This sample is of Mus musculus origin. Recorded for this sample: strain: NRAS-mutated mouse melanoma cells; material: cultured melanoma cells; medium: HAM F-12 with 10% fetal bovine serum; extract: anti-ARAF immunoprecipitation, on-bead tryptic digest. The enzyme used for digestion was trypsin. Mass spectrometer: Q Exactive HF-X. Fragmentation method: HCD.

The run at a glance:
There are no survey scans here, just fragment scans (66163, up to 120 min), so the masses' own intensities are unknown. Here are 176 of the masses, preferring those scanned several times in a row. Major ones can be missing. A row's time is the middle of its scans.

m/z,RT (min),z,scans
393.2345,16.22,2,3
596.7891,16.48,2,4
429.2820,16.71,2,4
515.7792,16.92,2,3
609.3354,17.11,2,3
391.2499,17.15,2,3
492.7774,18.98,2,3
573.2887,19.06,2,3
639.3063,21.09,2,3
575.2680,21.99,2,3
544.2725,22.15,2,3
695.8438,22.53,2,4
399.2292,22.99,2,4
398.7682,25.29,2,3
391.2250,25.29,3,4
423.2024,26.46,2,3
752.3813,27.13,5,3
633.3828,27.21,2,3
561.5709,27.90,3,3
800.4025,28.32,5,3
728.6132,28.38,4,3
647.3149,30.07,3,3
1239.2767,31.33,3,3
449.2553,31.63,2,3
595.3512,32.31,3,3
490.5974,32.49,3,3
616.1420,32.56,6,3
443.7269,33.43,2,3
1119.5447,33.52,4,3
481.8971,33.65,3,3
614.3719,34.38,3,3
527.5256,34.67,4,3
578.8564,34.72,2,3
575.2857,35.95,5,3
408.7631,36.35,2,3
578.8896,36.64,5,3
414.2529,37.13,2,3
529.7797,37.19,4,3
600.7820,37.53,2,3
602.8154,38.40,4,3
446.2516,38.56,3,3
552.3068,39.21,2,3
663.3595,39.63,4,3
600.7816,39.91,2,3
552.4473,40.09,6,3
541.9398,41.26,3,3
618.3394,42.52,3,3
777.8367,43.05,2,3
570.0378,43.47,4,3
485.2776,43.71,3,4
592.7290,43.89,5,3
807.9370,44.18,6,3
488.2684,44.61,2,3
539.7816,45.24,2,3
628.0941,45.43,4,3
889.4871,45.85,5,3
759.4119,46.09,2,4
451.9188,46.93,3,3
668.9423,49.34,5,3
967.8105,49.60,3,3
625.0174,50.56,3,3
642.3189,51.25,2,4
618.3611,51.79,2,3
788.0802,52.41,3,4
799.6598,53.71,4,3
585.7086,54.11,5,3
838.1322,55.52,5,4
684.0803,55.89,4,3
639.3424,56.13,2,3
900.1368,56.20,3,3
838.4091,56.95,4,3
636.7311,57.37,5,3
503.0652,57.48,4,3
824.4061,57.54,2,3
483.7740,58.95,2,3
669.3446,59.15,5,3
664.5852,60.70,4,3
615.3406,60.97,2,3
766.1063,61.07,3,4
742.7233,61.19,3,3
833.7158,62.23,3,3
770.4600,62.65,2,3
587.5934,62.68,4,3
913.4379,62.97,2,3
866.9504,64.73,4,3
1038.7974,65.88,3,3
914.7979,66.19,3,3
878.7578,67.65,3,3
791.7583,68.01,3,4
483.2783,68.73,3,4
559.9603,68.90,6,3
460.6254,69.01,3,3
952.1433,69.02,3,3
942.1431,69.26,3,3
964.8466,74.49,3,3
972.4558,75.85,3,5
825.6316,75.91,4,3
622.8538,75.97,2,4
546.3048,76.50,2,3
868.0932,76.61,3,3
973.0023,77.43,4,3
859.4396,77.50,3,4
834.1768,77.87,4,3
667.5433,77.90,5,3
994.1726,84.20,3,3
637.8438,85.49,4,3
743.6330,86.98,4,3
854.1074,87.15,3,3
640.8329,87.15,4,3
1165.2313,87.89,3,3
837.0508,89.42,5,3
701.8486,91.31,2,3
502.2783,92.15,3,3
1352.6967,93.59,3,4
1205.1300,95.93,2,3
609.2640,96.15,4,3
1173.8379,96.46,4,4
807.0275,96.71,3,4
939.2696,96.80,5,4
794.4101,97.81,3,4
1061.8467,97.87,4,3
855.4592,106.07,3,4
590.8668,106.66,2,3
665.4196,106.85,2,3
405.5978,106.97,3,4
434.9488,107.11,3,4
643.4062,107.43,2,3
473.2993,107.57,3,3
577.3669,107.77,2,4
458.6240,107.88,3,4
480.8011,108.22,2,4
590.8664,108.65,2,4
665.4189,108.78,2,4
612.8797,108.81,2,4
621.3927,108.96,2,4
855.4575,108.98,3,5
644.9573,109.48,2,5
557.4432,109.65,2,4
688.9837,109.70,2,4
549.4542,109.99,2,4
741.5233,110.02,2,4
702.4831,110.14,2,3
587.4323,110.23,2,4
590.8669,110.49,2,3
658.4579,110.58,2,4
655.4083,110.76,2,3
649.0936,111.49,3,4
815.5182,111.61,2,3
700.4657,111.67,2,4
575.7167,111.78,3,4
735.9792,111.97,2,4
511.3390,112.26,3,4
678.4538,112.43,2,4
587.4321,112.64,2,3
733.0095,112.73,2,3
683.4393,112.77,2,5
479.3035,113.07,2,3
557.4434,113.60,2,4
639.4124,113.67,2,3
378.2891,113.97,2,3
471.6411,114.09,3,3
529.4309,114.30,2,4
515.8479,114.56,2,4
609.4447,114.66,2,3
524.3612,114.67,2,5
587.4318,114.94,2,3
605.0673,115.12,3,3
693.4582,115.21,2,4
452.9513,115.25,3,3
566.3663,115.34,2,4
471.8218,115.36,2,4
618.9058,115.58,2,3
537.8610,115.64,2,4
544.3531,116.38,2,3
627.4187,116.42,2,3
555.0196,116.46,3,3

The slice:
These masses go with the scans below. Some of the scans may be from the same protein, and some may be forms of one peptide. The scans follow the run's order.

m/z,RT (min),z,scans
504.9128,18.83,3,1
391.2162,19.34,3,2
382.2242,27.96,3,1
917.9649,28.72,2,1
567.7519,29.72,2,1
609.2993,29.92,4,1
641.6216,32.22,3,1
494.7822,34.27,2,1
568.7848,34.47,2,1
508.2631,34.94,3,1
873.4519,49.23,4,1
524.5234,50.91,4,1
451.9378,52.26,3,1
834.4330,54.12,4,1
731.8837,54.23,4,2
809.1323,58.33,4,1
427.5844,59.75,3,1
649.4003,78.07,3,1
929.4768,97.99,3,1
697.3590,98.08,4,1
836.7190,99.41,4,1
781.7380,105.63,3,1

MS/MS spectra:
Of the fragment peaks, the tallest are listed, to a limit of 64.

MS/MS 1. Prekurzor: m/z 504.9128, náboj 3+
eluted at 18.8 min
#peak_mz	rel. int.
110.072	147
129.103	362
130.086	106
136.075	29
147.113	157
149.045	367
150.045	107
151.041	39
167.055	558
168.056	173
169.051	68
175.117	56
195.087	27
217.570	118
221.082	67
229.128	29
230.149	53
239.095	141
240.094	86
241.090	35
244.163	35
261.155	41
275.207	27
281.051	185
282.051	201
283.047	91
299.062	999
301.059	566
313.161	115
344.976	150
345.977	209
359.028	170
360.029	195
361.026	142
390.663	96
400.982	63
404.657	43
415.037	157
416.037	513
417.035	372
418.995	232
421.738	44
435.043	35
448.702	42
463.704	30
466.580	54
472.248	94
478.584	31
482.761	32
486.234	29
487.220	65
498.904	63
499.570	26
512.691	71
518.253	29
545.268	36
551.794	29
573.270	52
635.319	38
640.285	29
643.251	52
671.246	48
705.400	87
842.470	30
Sequence: RSS(ph)PYHSELTKK
Probability correct: 0.55
Other candidates: RS(ph)SPYHSELTKK (confidence 0.15)
Protein: Protein SREK1IP1 (Srek1ip1, Q4V9W2), if the peptide is right
Assignments, taking the likeliest candidate:
| m/z | ion |
|---|---|
| 110.072 | Imm-H |
| 129.103 | y1-H2O |
| 130.086 | y1-NH3 |
| 136.075 | Imm-Y |
| 147.113 | y1 |
| 275.207 | y2 |
| 313.161 | b3-H3PO4 |
| 404.657 | b6 2+ |
| 421.738 | y7 2+ |
| 463.704 | b8-H3PO4 2+ |
| 472.248 | prec-H3PO4 3+ |
| 498.904 | prec-H2O 3+ |
| 512.691 | b8 2+ |
| 551.794 | y9 2+ |
| 573.270 | b5-H3PO4 |
| 643.251 | a5 |
| 671.246 | b5 |
| 705.400 | y6 |
| 842.470 | y7 |

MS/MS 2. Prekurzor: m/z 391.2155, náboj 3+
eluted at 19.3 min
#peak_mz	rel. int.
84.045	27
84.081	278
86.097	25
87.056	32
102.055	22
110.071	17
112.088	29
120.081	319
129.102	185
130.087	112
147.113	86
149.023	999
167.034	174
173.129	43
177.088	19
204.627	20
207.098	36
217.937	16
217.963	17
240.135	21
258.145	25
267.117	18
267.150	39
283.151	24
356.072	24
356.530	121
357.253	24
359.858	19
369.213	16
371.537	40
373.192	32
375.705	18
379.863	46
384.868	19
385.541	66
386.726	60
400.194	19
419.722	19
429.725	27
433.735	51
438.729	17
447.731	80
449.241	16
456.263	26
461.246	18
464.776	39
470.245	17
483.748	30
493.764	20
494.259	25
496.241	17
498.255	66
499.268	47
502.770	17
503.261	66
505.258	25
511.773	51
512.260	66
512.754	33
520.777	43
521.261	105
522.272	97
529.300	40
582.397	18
Sequence: NERPPRFQK
Probability correct: 0.99
Protein: Tudor domain-containing protein 3 (Tdrd3, Q91W18)
Assignments:
| m/z | ion |
|---|---|
| 84.045 | Imm-E-H2O |
| 84.081 | Imm-K-NH3 |
| 87.056 | a1 |
| 102.055 | Imm-E |
| 112.088 | Imm-R-NH3 |
| 120.081 | Imm-F |
| 129.102 | y1-H2O |
| 130.087 | y1-NH3 |
| 147.113 | y1 |
| 258.145 | y2-NH3 |
| 375.705 | b6 2+ |
| 385.541 | prec-NH3 3+ |
| 386.726 | y6 2+ |
| 400.194 | b3 |
| 449.241 | b7 2+ |
| 456.263 | y7-NH3 2+ |
| 464.776 | y7 2+ |
| 520.777 | y8-NH3 2+ |
| 529.300 | y8 2+ |

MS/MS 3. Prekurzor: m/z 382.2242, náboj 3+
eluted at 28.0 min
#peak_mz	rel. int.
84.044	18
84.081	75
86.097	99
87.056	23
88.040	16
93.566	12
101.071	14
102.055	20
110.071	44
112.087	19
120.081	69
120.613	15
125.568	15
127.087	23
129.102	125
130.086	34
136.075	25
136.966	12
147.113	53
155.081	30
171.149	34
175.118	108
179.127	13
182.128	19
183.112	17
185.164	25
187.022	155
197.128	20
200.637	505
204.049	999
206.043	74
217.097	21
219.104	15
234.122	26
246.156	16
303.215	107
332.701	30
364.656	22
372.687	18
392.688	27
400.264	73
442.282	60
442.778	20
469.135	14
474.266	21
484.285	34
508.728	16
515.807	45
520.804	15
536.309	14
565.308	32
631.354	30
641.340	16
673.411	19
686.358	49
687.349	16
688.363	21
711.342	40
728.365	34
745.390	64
Sequence: NFLRVDPKR
Probability correct: 0.90
Protein: Protein SREK1IP1 (Srek1ip1, Q4V9W2)
Assignments:
| m/z | ion |
|---|---|
| 84.081 | Imm-K-NH3 |
| 86.097 | Imm-L/I |
| 87.056 | a1 |
| 88.040 | Imm-D |
| 112.087 | Imm-R-NH3 |
| 120.081 | Imm-F |
| 175.118 | y1 |
| 200.637 | y3 2+ |
| 234.122 | a2 |
| 303.215 | y2 |
| 400.264 | y3 |
| 442.282 | y7 2+ |
| 484.285 | internal LRVD |
| 515.807 | y8 2+ |
| 728.365 | b6-NH3 |
| 745.390 | b6 |

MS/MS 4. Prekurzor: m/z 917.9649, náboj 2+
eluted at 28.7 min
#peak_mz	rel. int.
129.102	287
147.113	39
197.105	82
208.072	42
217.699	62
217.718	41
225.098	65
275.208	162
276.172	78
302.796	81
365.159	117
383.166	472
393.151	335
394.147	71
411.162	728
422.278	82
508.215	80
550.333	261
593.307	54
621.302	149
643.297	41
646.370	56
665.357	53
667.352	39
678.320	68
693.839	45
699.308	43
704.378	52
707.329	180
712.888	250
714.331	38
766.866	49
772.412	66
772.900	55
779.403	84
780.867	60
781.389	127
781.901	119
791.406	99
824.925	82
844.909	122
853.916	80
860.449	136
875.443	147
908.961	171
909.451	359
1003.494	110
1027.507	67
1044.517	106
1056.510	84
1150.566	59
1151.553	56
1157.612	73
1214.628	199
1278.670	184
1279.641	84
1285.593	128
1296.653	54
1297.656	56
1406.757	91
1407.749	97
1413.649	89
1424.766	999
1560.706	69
Sequence: DASHPLGLQHNDGAFKK
Probability correct: 0.99
Protein: Tudor domain-containing protein 3 (Tdrd3, Q91W18)
Assignments:
| m/z | ion |
|---|---|
| 129.102 | y1-H2O |
| 147.113 | y1 |
| 197.105 | internal SH-CO |
| 225.098 | internal SH |
| 275.208 | y2 |
| 276.172 | internal FK |
| 383.166 | a4 |
| 393.151 | b4-H2O |
| 411.162 | b4 |
| 422.278 | y3 |
| 508.215 | b5 |
| 550.333 | y5 |
| 593.307 | a6 |
| 621.302 | b6 |
| 643.297 | b12 2+ |
| 646.370 | internal PLGLQH |
| 665.357 | y6 |
| 678.320 | b7 |
| 704.378 | y13-NH3 2+ |
| 707.329 | b14 2+ |
| 712.888 | y13 2+ |
| 772.412 | y14-H2O 2+ |
| 772.900 | y14-NH3 2+ |
| 779.403 | y7 |
| 780.867 | b15 2+ |
| 791.406 | b8 |
| 824.925 | y15 2+ |
| 844.909 | b16 2+ |
| 860.449 | y16 2+ |
| 908.961 | prec-H2O 2+ |
| 909.451 | prec-NH3 2+ |
| 1027.507 | y9-NH3 |
| 1044.517 | y9 |
| 1056.510 | b10 |
| 1157.612 | y10 |
| 1214.628 | y11 |
| 1285.593 | b12 |
| 1406.757 | y13-H2O |
| 1407.749 | y13-NH3 |
| 1413.649 | b14 |
| 1424.766 | y13 |
| 1560.706 | b15 |

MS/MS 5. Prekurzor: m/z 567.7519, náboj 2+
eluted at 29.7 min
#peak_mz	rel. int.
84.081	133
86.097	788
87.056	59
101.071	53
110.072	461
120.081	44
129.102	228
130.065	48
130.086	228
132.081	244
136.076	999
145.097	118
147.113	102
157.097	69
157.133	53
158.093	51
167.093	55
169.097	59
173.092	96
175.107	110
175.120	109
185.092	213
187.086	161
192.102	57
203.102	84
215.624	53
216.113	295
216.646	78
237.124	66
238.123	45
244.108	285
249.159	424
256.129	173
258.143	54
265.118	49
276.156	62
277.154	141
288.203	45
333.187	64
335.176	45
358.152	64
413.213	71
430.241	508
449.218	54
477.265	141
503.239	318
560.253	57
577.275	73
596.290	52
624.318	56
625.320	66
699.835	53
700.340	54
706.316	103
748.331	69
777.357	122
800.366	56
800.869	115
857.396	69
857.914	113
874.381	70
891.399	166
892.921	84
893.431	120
Sequence: GWNAEQNGMK
Probability correct: 0.99
Protein: Tudor domain-containing protein 3 (Tdrd3, Q91W18)
Assignments:
| m/z | ion |
|---|---|
| 84.081 | Imm-K-NH3 |
| 87.056 | Imm-N |
| 101.071 | Imm-Q |
| 129.102 | y1-H2O |
| 130.086 | y1-NH3 |
| 147.113 | y1 |
| 216.113 | a2 |
| 244.108 | b2 |
| 335.176 | y3 |
| 358.152 | b3 |
| 449.218 | y4 |
| 560.253 | y5-NH3 |
| 577.275 | y5 |
| 706.316 | y6 |
| 777.357 | y7 |
| 874.381 | y8-NH3 |
| 891.399 | y8 |

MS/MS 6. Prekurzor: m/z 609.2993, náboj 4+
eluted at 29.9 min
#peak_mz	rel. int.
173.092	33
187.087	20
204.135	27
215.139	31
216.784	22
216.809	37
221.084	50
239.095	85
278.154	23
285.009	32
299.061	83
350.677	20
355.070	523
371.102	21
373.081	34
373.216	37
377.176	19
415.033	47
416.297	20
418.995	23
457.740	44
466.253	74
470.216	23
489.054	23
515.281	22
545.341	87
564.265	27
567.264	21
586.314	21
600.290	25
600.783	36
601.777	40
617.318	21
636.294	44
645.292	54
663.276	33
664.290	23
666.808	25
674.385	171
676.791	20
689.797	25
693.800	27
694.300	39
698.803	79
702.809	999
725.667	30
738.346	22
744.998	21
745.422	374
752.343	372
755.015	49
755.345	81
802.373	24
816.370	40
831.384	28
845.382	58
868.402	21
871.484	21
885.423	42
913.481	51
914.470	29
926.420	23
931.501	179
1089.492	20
Sequence: NRGSERPSSSSGSDVWAEERIK
Probability correct: 0.90
Protein: Tudor domain-containing protein 3 (Tdrd3, Q91W18)
Assignments:
| m/z | ion |
|---|---|
| 350.677 | b6 2+ |
| 373.216 | y6 2+ |
| 416.297 | y3 |
| 457.740 | y7-NH3 2+ |
| 466.253 | y7 2+ |
| 545.341 | y4 |
| 564.265 | b11-H2O 2+ |
| 601.777 | b12 2+ |
| 636.294 | b13-H2O 2+ |
| 645.292 | b13 2+ |
| 674.385 | y5 |
| 693.800 | b14-H2O 2+ |
| 694.300 | b14-NH3 2+ |
| 702.809 | b14 2+ |
| 725.667 | b20 3+ |
| 745.422 | y6 |
| 752.343 | b15 2+ |
| 845.382 | b16 2+ |
| 913.481 | y7-H2O |
| 914.470 | y7-NH3 |
| 931.501 | y7 |

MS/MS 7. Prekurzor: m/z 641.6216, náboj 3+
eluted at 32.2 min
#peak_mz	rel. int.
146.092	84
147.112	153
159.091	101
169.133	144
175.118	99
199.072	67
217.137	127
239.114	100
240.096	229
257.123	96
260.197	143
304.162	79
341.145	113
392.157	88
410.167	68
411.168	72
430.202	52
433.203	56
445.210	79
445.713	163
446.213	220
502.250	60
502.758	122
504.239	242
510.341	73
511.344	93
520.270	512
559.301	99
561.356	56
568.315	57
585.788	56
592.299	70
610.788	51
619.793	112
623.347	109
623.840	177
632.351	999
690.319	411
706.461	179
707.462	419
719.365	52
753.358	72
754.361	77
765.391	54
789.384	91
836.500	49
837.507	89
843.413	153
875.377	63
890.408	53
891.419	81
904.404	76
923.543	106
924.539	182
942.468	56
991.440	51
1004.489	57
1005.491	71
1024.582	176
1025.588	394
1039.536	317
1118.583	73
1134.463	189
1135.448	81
Sequence: GSERPSSSSGSDVWAEER
Probability correct: 0.99
Protein: Tudor domain-containing protein 3 (Tdrd3, Q91W18)
Assignments:
| m/z | ion |
|---|---|
| 159.091 | Imm-W |
| 175.118 | y1 |
| 304.162 | y2 |
| 430.202 | b4 |
| 433.203 | y3 |
| 504.239 | y4 |
| 690.319 | y5 |
| 789.384 | y6 |
| 875.377 | b9 |
| 904.404 | y7 |
| 991.440 | y8 |
| 1134.463 | b12 |

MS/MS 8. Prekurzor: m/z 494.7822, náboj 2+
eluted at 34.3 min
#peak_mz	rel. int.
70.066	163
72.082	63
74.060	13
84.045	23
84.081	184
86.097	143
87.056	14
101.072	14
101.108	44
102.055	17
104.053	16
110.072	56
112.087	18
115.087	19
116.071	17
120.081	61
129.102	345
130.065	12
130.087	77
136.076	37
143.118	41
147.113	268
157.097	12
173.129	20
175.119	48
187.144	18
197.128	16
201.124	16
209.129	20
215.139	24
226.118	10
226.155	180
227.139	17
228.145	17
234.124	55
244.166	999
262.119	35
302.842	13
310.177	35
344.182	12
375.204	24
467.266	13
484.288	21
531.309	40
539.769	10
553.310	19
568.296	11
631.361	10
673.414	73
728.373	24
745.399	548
Relative to scan 3, the neutral mass is about 156.10 Da lighter. Recurring here: scan 3's b6. Shifted by that mass: that scan's y2 to 147.113 (y1 here), y3 to 244.166 (y2 here).
Sequence: NFLRVDPK
Probability correct: 0.95
Protein: Protein SREK1IP1 (Srek1ip1, Q4V9W2)
Assignments:
| m/z | ion |
|---|---|
| 70.066 | Imm-P |
| 72.082 | Imm-V |
| 84.081 | Imm-K-NH3 |
| 86.097 | Imm-L/I |
| 87.056 | a1 |
| 101.108 | Imm-K |
| 112.087 | Imm-R-NH3 |
| 120.081 | Imm-F |
| 129.102 | y1-H2O |
| 130.087 | y1-NH3 |
| 147.113 | y1 |
| 226.155 | y2-H2O |
| 227.139 | y2-NH3 |
| 234.124 | a2 |
| 244.166 | y2 |
| 262.119 | b2 |
| 375.204 | b3 |
| 484.288 | internal LRVD |
| 531.309 | b4 |
| 728.373 | b6-NH3 |
| 745.399 | b6 |

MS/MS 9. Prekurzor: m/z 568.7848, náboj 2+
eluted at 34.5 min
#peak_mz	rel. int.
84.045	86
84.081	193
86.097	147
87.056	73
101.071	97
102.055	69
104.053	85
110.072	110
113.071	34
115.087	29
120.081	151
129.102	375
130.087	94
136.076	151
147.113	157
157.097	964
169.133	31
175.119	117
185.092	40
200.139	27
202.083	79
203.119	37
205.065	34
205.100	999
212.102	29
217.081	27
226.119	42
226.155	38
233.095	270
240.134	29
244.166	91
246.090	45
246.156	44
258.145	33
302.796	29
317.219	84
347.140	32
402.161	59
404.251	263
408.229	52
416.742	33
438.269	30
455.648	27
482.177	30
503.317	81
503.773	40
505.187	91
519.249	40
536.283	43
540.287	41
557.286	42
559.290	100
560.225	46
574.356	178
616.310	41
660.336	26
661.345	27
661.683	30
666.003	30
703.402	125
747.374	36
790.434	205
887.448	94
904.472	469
Sequence: TMNSEAVSGLK
Probability correct: 0.99
Protein: Tudor domain-containing protein 3 (Tdrd3, Q91W18)
Assignments:
| m/z | ion |
|---|---|
| 84.045 | Imm-E-H2O |
| 84.081 | Imm-K-NH3 |
| 86.097 | Imm-L/I |
| 87.056 | Imm-N |
| 102.055 | Imm-E |
| 104.053 | Imm-M |
| 129.102 | y1-H2O |
| 130.087 | y1-NH3 |
| 147.113 | y1 |
| 202.083 | internal NS |
| 205.100 | a2 |
| 217.081 | internal SE |
| 233.095 | b2 |
| 240.134 | internal AVS-H2O |
| 246.090 | internal MN |
| 258.145 | internal AVS |
| 317.219 | y3 |
| 347.140 | b3 |
| 402.161 | internal NSEA |
| 404.251 | y4 |
| 503.317 | y5 |
| 574.356 | y6 |
| 703.402 | y7 |
| 790.434 | y8 |
| 887.448 | y9-NH3 |
| 904.472 | y9 |

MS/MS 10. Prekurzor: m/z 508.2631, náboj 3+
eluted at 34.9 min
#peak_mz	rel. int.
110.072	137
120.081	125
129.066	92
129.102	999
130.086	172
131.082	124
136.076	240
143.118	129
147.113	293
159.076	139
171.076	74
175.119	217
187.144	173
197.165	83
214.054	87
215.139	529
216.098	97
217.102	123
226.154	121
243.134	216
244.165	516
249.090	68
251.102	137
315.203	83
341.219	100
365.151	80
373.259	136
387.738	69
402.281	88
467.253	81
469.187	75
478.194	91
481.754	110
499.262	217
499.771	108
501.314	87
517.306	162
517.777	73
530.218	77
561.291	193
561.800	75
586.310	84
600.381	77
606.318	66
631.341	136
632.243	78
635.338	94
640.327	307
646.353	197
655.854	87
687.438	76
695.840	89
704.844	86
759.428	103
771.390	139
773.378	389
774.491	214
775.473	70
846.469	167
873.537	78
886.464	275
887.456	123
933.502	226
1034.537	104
Sequence: LESASTSSLEDRVK selected as M+1
Probability correct: 0.90
Assignments:
| m/z | ion |
|---|---|
| 129.102 | y1-H2O |
| 130.086 | y1-NH3 |
| 147.113 | y1 |
| 215.139 | a2 |
| 243.134 | b2 |
| 402.281 | y3 |
| 467.253 | y8 2+ |
| 517.306 | y4 |
| 517.777 | y9 2+ |
| 561.291 | y10 2+ |
| 640.327 | y12 2+ |
| 646.353 | y5 |
| 695.840 | y13-H2O 2+ |
| 704.844 | y13 2+ |
| 759.428 | y6 |
| 846.469 | y7 |
| 933.502 | y8 |
| 1034.537 | y9 |

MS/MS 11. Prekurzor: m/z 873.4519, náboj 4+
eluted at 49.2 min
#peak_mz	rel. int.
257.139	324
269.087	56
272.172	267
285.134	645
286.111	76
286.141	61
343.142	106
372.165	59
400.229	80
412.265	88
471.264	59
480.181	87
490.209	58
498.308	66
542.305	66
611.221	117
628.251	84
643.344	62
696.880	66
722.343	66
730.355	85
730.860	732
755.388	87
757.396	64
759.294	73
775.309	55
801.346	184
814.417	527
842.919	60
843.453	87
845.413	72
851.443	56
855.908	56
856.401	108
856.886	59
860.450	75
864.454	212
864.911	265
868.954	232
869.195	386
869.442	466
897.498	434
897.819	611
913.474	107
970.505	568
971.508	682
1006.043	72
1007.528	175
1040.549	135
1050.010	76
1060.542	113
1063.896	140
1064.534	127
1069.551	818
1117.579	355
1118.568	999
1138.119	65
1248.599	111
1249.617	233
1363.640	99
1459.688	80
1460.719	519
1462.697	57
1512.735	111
Sequence: HFSVNTDYPRPVQSNSLGVPNGETAPPLKGRR
Probability correct: 0.90
Protein: Tudor domain-containing protein 3 (Tdrd3, Q91W18)
Assignments:
| m/z | ion |
|---|---|
| 257.139 | a2 |
| 285.134 | b2 |
| 372.165 | b3 |
| 412.265 | y7 2+ |
| 498.308 | y9 2+ |
| 696.880 | y13 2+ |
| 801.346 | b7 |
| 868.954 | prec-H2O 4+ |
| 869.195 | prec-NH3 4+ |
| 869.442 | prec-NH3 4+ iso1 |
| 897.498 | y25 3+ |
| 1007.528 | y28 3+ |
| 1040.549 | y29 3+ |
| 1050.010 | b19 2+ |
| 1069.551 | y30 3+ |
| 1118.568 | y31 3+ |
| 1248.599 | b23 2+ |
Apparently also in the isolation window: NGNPNMFGVGNTAAQPR (2+), giving y2 272.172, b3 286.111, y3 400.229, y4 471.264, y5 542.305, b6 628.251, y7 757.396, y8 814.417, y10 970.505

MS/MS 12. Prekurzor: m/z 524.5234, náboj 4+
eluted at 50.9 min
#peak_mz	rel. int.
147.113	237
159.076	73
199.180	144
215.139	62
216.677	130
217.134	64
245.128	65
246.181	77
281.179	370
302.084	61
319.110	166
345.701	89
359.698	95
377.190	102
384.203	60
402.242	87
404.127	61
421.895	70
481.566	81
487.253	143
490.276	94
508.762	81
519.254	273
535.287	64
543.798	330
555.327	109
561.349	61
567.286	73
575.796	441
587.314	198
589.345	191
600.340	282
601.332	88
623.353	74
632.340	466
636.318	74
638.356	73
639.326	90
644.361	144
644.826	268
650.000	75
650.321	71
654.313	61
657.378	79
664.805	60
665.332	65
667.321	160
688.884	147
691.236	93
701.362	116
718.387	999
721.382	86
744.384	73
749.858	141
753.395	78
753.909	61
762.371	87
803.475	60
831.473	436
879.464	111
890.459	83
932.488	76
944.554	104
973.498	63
Sequence: FYRAEVEALHSSGMTAVVK
Probability correct: 0.90
Protein: Tudor domain-containing protein 3 (Tdrd3, Q91W18)
Assignments:
| m/z | ion |
|---|---|
| 147.113 | y1 |
| 246.181 | y2 |
| 508.762 | y10 2+ |
| 639.326 | a5 |
| 650.000 | y18 3+ |
| 650.321 | b18 3+ |
| 667.321 | b5 |
| 879.464 | y9 |

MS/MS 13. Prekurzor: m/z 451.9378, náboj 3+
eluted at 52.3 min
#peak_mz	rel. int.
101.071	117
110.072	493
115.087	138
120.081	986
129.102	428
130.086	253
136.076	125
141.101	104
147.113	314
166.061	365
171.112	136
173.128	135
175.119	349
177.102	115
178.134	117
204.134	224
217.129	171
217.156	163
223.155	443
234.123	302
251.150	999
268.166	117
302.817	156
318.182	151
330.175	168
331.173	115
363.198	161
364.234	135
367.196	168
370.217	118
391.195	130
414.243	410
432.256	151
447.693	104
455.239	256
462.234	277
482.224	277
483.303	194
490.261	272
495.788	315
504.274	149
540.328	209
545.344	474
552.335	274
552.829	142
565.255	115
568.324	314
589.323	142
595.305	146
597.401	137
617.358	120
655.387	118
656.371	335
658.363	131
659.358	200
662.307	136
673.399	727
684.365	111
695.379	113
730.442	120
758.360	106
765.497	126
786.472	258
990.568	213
Sequence: LHLGFIQIREK
Probability correct: 0.99
Protein: Putative RNA-binding protein Luc7-like 1 (Luc7l, Q9CYI4)
Assignments:
| m/z | ion |
|---|---|
| 101.071 | Imm-Q |
| 110.072 | Imm-H |
| 120.081 | Imm-F |
| 129.102 | y1-H2O |
| 130.086 | y1-NH3 |
| 147.113 | y1 |
| 171.112 | internal LG |
| 223.155 | a2 |
| 251.150 | b2 |
| 318.182 | internal LGF |
| 364.234 | b3 |
| 414.243 | y3-H2O |
| 432.256 | y3 |
| 455.239 | internal HLGF |
| 495.788 | y8 2+ |
| 540.328 | a5 |
| 545.344 | y4 |
| 552.335 | y9 2+ |
| 568.324 | b5 |
| 655.387 | y5-H2O |
| 656.371 | y5-NH3 |
| 673.399 | y5 |
| 990.568 | y8 |

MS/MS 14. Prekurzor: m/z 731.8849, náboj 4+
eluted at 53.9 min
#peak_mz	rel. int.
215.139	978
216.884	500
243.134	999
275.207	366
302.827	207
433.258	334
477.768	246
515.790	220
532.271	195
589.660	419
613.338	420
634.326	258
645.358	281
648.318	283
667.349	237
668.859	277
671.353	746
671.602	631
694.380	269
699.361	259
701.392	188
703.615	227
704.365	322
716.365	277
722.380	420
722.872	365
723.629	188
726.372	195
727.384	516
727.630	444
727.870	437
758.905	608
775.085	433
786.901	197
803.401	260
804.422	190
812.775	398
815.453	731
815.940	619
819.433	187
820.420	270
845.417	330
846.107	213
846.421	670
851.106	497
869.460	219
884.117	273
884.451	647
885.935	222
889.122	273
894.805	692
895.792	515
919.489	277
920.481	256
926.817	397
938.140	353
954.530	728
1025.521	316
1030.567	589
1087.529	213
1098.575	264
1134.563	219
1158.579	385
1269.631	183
Sequence: no peptide assigned

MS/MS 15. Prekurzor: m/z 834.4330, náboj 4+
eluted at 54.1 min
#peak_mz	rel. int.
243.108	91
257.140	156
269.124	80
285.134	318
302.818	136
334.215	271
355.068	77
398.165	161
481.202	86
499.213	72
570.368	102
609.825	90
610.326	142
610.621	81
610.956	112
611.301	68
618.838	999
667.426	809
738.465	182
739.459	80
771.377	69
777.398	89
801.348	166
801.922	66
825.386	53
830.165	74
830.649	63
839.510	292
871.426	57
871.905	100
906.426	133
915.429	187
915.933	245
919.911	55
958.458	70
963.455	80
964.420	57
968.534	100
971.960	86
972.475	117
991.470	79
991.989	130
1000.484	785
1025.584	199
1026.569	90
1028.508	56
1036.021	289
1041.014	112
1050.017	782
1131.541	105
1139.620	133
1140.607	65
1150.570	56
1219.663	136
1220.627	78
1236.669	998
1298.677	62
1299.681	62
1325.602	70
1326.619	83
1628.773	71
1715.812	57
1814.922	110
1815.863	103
Compared with scan 11, the neutral mass is about 156.08 Da lighter. The peaks in common include scan 11's b2, b7 and b19 2+. Moved by the same mass, divided by the ion's charge: scan 11's y13 2+ to 618.838 (y12 2+ here).
Sequence: HFSVNTDYPRPVQSNSLGVPNGETAPPLKGR
Probability correct: 0.90
Protein: Tudor domain-containing protein 3 (Tdrd3, Q91W18)
Assignments:
| m/z | ion |
|---|---|
| 257.140 | a2 |
| 269.124 | internal PNG |
| 285.134 | b2 |
| 334.215 | y6 2+ |
| 398.165 | internal PNGE |
| 499.213 | internal PNGET |
| 570.368 | y5 |
| 609.825 | y12-H2O 2+ |
| 610.326 | y12-NH3 2+ |
| 610.621 | b16 3+ |
| 610.956 | b16 3+ iso1 |
| 618.838 | y12 2+ |
| 667.426 | y6 |
| 738.465 | y7 |
| 771.377 | b13 2+ |
| 801.348 | b7 |
| 830.165 | prec-NH3 4+ |
| 839.510 | y8 |
| 871.905 | b15 2+ |
| 906.426 | b16-H2O 2+ |
| 915.429 | b16 2+ |
| 915.933 | b16 2+ iso1 |
| 963.455 | b17-NH3 2+ |
| 964.420 | b8 |
| 968.534 | y9 |
| 971.960 | b17 2+ |
| 991.470 | b18-H2O 2+ |
| 991.989 | b18-NH3 2+ |
| 1000.484 | b18 2+ |
| 1025.584 | y10 |
| 1041.014 | b19-H2O 2+ |
| 1050.017 | b19 2+ |
| 1139.620 | y11 |
| 1219.663 | y12-NH3 |
| 1236.669 | y12 |
| 1628.773 | b14 |

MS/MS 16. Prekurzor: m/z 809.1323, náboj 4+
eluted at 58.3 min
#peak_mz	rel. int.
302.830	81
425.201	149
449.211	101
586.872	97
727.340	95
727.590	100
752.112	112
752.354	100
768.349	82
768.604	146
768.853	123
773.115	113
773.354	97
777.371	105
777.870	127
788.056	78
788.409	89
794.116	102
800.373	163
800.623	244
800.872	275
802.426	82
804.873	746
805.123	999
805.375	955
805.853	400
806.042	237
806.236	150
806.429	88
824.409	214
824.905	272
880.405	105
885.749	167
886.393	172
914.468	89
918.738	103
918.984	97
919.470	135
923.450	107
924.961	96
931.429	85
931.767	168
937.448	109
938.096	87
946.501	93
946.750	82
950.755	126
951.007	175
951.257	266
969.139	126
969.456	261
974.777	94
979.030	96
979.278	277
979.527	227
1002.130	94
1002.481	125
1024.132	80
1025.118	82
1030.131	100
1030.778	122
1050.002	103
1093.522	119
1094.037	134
Sequence: no reliable match

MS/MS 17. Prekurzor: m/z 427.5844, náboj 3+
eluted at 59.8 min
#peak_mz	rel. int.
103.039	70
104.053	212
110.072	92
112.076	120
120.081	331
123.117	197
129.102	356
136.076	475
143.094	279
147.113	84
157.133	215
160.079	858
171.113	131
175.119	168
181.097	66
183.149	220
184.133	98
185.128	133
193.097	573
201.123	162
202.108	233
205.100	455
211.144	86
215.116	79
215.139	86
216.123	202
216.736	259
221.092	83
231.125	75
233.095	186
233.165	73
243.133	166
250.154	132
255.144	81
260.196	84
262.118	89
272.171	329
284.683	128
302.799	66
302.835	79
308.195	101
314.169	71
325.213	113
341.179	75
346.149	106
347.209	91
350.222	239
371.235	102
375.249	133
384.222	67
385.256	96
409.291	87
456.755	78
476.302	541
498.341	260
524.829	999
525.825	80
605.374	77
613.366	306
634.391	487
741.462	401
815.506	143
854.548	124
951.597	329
Sequence: MTPPIKDLLPR
Probability correct: 0.99
Protein: Splicing factor 3B subunit 1 (Sf3b1, Q99NB9)
Assignments:
| m/z | ion |
|---|---|
| 104.053 | Imm-M |
| 175.119 | y1 |
| 205.100 | a2 |
| 233.095 | b2 |
| 255.144 | y2-NH3 |
| 272.171 | y2 |
| 308.195 | internal PPI |
| 350.222 | y9 3+ |
| 371.235 | y6 2+ |
| 385.256 | y3 |
| 476.302 | y8 2+ |
| 498.341 | y4 |
| 524.829 | y9 2+ |
| 613.366 | y5 |
| 741.462 | y6 |
| 854.548 | y7 |
| 951.597 | y8 |

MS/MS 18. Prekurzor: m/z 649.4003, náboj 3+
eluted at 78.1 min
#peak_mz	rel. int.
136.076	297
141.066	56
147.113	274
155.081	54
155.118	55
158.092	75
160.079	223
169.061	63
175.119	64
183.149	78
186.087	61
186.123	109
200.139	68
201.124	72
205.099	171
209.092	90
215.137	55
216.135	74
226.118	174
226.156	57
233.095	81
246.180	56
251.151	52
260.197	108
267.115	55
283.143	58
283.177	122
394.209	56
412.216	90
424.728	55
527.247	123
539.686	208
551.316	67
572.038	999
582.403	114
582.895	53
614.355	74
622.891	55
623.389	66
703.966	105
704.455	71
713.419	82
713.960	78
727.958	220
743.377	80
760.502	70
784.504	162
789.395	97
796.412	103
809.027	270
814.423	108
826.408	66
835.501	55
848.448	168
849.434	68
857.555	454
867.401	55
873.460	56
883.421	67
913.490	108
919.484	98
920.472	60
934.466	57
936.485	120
Compared with scan 17, the neutral mass is about 665.45 Da heavier. Shared peaks include scan 17's b2. Moved by the same mass, divided by the ion's charge: that scan's y6 2+ to 703.966 (y12 2+ here), y8 2+ to 809.027 (y14 2+ here), y9 2+ to 857.555 (y15 2+ here), y9 3+ to 572.038 (y15 3+ here).
Sequence: MTPPIKDLLPRLTPILK
Probability correct: 0.90
Protein: Splicing factor 3B subunit 1 (Sf3b1, Q99NB9)
Assignments:
| m/z | ion |
|---|---|
| 147.113 | y1 |
| 205.099 | a2 |
| 233.095 | b2 |
| 260.197 | y2 |
| 539.686 | y14 3+ |
| 551.316 | internal PPIKD |
| 572.038 | y15 3+ |
| 582.403 | y10 2+ |
| 703.966 | y12 2+ |
| 760.502 | y13 2+ |
| 809.027 | y14 2+ |
| 857.555 | y15 2+ |

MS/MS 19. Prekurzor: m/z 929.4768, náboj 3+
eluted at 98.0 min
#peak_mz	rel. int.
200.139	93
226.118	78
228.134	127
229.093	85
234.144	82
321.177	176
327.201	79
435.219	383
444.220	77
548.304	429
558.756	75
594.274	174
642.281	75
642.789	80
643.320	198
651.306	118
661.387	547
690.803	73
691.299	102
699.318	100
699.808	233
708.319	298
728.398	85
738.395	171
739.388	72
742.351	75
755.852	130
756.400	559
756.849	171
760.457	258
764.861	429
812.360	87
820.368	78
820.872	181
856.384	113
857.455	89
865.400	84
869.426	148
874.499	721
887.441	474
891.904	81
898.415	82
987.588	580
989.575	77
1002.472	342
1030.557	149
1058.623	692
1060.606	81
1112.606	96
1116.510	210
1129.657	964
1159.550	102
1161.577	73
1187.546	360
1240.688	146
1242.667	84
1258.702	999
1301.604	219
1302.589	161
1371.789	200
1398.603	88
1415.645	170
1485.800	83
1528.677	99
Sequence: EASRQALMDNANNLEAALNVLLNSSK
Probability correct: 0.99
Protein: Tudor domain-containing protein 3 (Tdrd3, Q91W18)
Assignments:
| m/z | ion |
|---|---|
| 200.139 | internal NL-CO |
| 228.134 | internal NL |
| 229.093 | internal NN |
| 234.144 | y2 |
| 321.177 | y3 |
| 327.201 | internal LNV |
| 435.219 | y4 |
| 444.220 | b4 |
| 548.304 | y5 |
| 558.756 | b10 2+ |
| 594.274 | b11 2+ |
| 642.789 | b12-NH3 2+ |
| 643.320 | b6 |
| 651.306 | b12 2+ |
| 661.387 | y6 |
| 699.318 | b13-H2O 2+ |
| 699.808 | b13-NH3 2+ |
| 708.319 | b13 2+ |
| 738.395 | b7-H2O |
| 755.852 | b14-H2O 2+ |
| 756.400 | b7 |
| 760.457 | y7 |
| 764.861 | b14 2+ |
| 820.368 | b15-H2O 2+ |
| 820.872 | b15-NH3 2+ |
| 856.384 | b16-NH3 2+ |
| 869.426 | b8-H2O |
| 874.499 | y8 |
| 887.441 | b8 |
| 891.904 | b17-NH3 2+ |
| 987.588 | y9 |
| 1002.472 | b9 |
| 1058.623 | y10 |
| 1116.510 | b10 |
| 1129.657 | y11 |
| 1159.550 | a11 |
| 1187.546 | b11 |
| 1240.688 | y12-H2O |
| 1258.702 | y12 |
| 1301.604 | b12 |
| 1371.789 | y13 |
| 1398.603 | b13-NH3 |
| 1415.645 | b13 |

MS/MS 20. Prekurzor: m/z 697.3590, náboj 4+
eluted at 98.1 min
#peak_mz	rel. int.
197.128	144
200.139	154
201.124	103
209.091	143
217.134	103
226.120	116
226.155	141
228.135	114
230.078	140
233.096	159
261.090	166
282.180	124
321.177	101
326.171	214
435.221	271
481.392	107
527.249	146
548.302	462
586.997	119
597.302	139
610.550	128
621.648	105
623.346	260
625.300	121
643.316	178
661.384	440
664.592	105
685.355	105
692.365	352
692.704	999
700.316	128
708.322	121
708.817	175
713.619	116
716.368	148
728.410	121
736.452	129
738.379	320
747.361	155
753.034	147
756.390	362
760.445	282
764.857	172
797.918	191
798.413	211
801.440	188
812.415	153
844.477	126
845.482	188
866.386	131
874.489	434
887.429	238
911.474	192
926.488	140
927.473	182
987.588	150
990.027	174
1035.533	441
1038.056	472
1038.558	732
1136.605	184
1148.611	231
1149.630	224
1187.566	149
The same neutral mass as scan 19, in a different charge state and at about the same time. The peaks in common include that scan's b14 2+, y3, y4, y5, y6, y7, y8 and y9.
Sequence: EASRQALMDNANNLEAALNVLLNSSK
Probability correct: 0.99
Protein: Tudor domain-containing protein 3 (Tdrd3, Q91W18)
Assignments:
| m/z | ion |
|---|---|
| 321.177 | y3 |
| 435.221 | y4 |
| 548.302 | y5 |
| 625.300 | b6-H2O |
| 643.316 | b6 |
| 661.384 | y6 |
| 708.322 | b13 2+ |
| 738.379 | b7-H2O |
| 756.390 | b7 |
| 760.445 | y7 |
| 764.857 | b14 2+ |
| 874.489 | y8 |
| 887.429 | b8 |
| 987.588 | y9 |
| 1187.566 | b11 |

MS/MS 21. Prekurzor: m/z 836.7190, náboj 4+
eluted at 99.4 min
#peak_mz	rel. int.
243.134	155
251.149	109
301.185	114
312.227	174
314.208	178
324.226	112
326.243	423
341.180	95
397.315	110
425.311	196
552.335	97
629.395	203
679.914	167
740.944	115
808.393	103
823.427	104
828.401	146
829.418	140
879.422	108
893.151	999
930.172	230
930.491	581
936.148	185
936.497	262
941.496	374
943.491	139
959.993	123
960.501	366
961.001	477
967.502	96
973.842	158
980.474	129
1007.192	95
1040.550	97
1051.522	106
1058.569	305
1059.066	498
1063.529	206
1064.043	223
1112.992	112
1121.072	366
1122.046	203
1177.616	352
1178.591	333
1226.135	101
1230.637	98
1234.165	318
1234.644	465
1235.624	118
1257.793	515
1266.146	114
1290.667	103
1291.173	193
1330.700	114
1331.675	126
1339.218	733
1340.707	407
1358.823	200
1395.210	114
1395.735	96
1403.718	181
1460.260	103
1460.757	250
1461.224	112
Sequence: ILVVIEPLLIDEDYYARVEGREIISNLAK
Probability correct: 0.90
Protein: Splicing factor 3B subunit 1 (Sf3b1, Q99NB9)
Assignments:
| m/z | ion |
|---|---|
| 312.227 | internal LVV |
| 314.208 | y3-NH3 |
| 324.226 | internal PLL |
| 326.243 | b3 |
| 397.315 | a4 |
| 425.311 | b4 |
| 552.335 | internal PLLID |
| 893.151 | y23 3+ |
| 936.148 | y24 3+ |
| 941.496 | y16 2+ |
| 973.842 | y25 3+ |
| 1063.529 | y18 2+ |
| 1121.072 | y19 2+ |
| 1177.616 | y20 2+ |
| 1234.165 | y21 2+ |
| 1290.667 | y22 2+ |
| 1291.173 | y22 2+ iso1 |
| 1330.700 | y23-NH3 2+ |
| 1339.218 | y23 2+ |
| 1395.210 | y24-NH3 2+ |
| 1403.718 | y24 2+ |
| 1460.260 | y25 2+ |
| 1460.757 | y25 2+ iso1 |

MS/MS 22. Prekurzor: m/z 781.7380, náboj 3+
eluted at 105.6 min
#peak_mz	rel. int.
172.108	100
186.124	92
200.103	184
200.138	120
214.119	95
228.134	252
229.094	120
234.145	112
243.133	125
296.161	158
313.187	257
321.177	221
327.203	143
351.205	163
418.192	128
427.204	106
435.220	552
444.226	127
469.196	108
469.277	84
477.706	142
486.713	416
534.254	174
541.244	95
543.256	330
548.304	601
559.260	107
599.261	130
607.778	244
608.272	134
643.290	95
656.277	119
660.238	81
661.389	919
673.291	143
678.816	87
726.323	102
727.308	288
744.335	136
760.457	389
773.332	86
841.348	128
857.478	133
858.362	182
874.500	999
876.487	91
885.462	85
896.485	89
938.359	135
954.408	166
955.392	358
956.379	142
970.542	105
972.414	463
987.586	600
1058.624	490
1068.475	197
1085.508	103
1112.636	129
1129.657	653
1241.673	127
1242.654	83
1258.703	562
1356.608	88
Against scan 20, this peptide measures about 443.21 Da lighter. Recurring here: that scan's y3, y4, y5, y6, y7, y8 and y9. Shifted by that mass: that scan's b6 to 200.103 (b2 here), b8 to 444.226 (b4 here), b11 to 744.335 (b7 here).
Sequence: QALMDNANNLEAALNVLLNSSK
Probability correct: 0.99
Protein: Tudor domain-containing protein 3 (Tdrd3, Q91W18)
Assignments:
| m/z | ion |
|---|---|
| 172.108 | a2 |
| 186.124 | internal NV-CO |
| 200.103 | b2 |
| 200.138 | internal NL-CO |
| 214.119 | internal NV |
| 228.134 | internal NL |
| 229.094 | internal NN |
| 234.145 | y2 |
| 243.133 | internal LE |
| 296.161 | b3-NH3 |
| 313.187 | b3 |
| 321.177 | y3 |
| 327.203 | internal LNV |
| 418.192 | y4-NH3 |
| 427.204 | b4-NH3 |
| 435.220 | y4 |
| 444.226 | b4 |
| 541.244 | b5-H2O |
| 548.304 | y5 |
| 559.260 | b5 |
| 656.277 | b6-NH3 |
| 661.389 | y6 |
| 673.291 | b6 |
| 726.323 | b7-H2O |
| 727.308 | b7-NH3 |
| 744.335 | b7 |
| 760.457 | y7 |
| 841.348 | b8-NH3 |
| 857.478 | y8-NH3 |
| 874.500 | y8 |
| 954.408 | b9-H2O |
| 955.392 | b9-NH3 |
| 972.414 | b9 |
| 987.586 | y9 |
| 1058.624 | y10 |
| 1068.475 | b10-NH3 |
| 1085.508 | b10 |
| 1112.636 | y11-NH3 |
| 1129.657 | y11 |
| 1241.673 | y12-NH3 |
| 1258.703 | y12 |
| 1356.608 | b13 |

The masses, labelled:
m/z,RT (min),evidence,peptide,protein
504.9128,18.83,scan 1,RSS(ph)PYHSELTKK (uncertain),"Srek1ip1, if the peptide is right"
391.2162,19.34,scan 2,NERPPRFQK,Tdrd3
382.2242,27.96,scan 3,NFLRVDPKR,Srek1ip1
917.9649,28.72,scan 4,DASHPLGLQHNDGAFKK,Tdrd3
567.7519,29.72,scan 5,GWNAEQNGMK,Tdrd3
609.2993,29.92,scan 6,NRGSERPSSSSGSDVWAEERIK,Tdrd3
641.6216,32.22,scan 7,GSERPSSSSGSDVWAEER,Tdrd3
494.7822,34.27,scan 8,NFLRVDPK,Srek1ip1
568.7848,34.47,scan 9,TMNSEAVSGLK,Tdrd3
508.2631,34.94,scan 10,LESASTSSLEDRVK selected as M+1,-
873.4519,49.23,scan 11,HFSVNTDYPRPVQSNSLGVPNGETAPPLKGRR,Tdrd3
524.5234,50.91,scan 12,FYRAEVEALHSSGMTAVVK,Tdrd3
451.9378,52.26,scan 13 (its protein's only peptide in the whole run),LHLGFIQIREK,Luc7l (rests on one peptide)
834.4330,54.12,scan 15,HFSVNTDYPRPVQSNSLGVPNGETAPPLKGR,Tdrd3
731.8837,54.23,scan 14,no label,-
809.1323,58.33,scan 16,no label,-
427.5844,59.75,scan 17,MTPPIKDLLPR,Sf3b1
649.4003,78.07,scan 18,MTPPIKDLLPRLTPILK,Sf3b1
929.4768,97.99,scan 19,EASRQALMDNANNLEAALNVLLNSSK,Tdrd3
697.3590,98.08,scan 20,EASRQALMDNANNLEAALNVLLNSSK,Tdrd3
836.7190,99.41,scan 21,ILVVIEPLLIDEDYYARVEGREIISNLAK,Sf3b1
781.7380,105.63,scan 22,QALMDNANNLEAALNVLLNSSK,Tdrd3

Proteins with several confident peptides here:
- Scans 2, 4, 5, 6, 7, 9, 11, 12, 15, 19, 20 and 22: 11 peptides of Tudor domain-containing protein 3 (Tdrd3, Q91W18). These scans cover residues 303-328, 396-405, 423-431, 448-469, 482-498, 553-563, 567-598 and 664-682 of its 743 residues.
- Scans 3 and 8: 2 peptides of Protein SREK1IP1 (Srek1ip1, Q4V9W2). These scans cover residues 30-38 of its 153 residues. Scan 1 may belong here too.
- Scans 17, 18 and 21: 3 peptides of Splicing factor 3B subunit 1 (Sf3b1, Q99NB9). These scans cover residues 574-602 and 1009-1025 of its 1304 residues.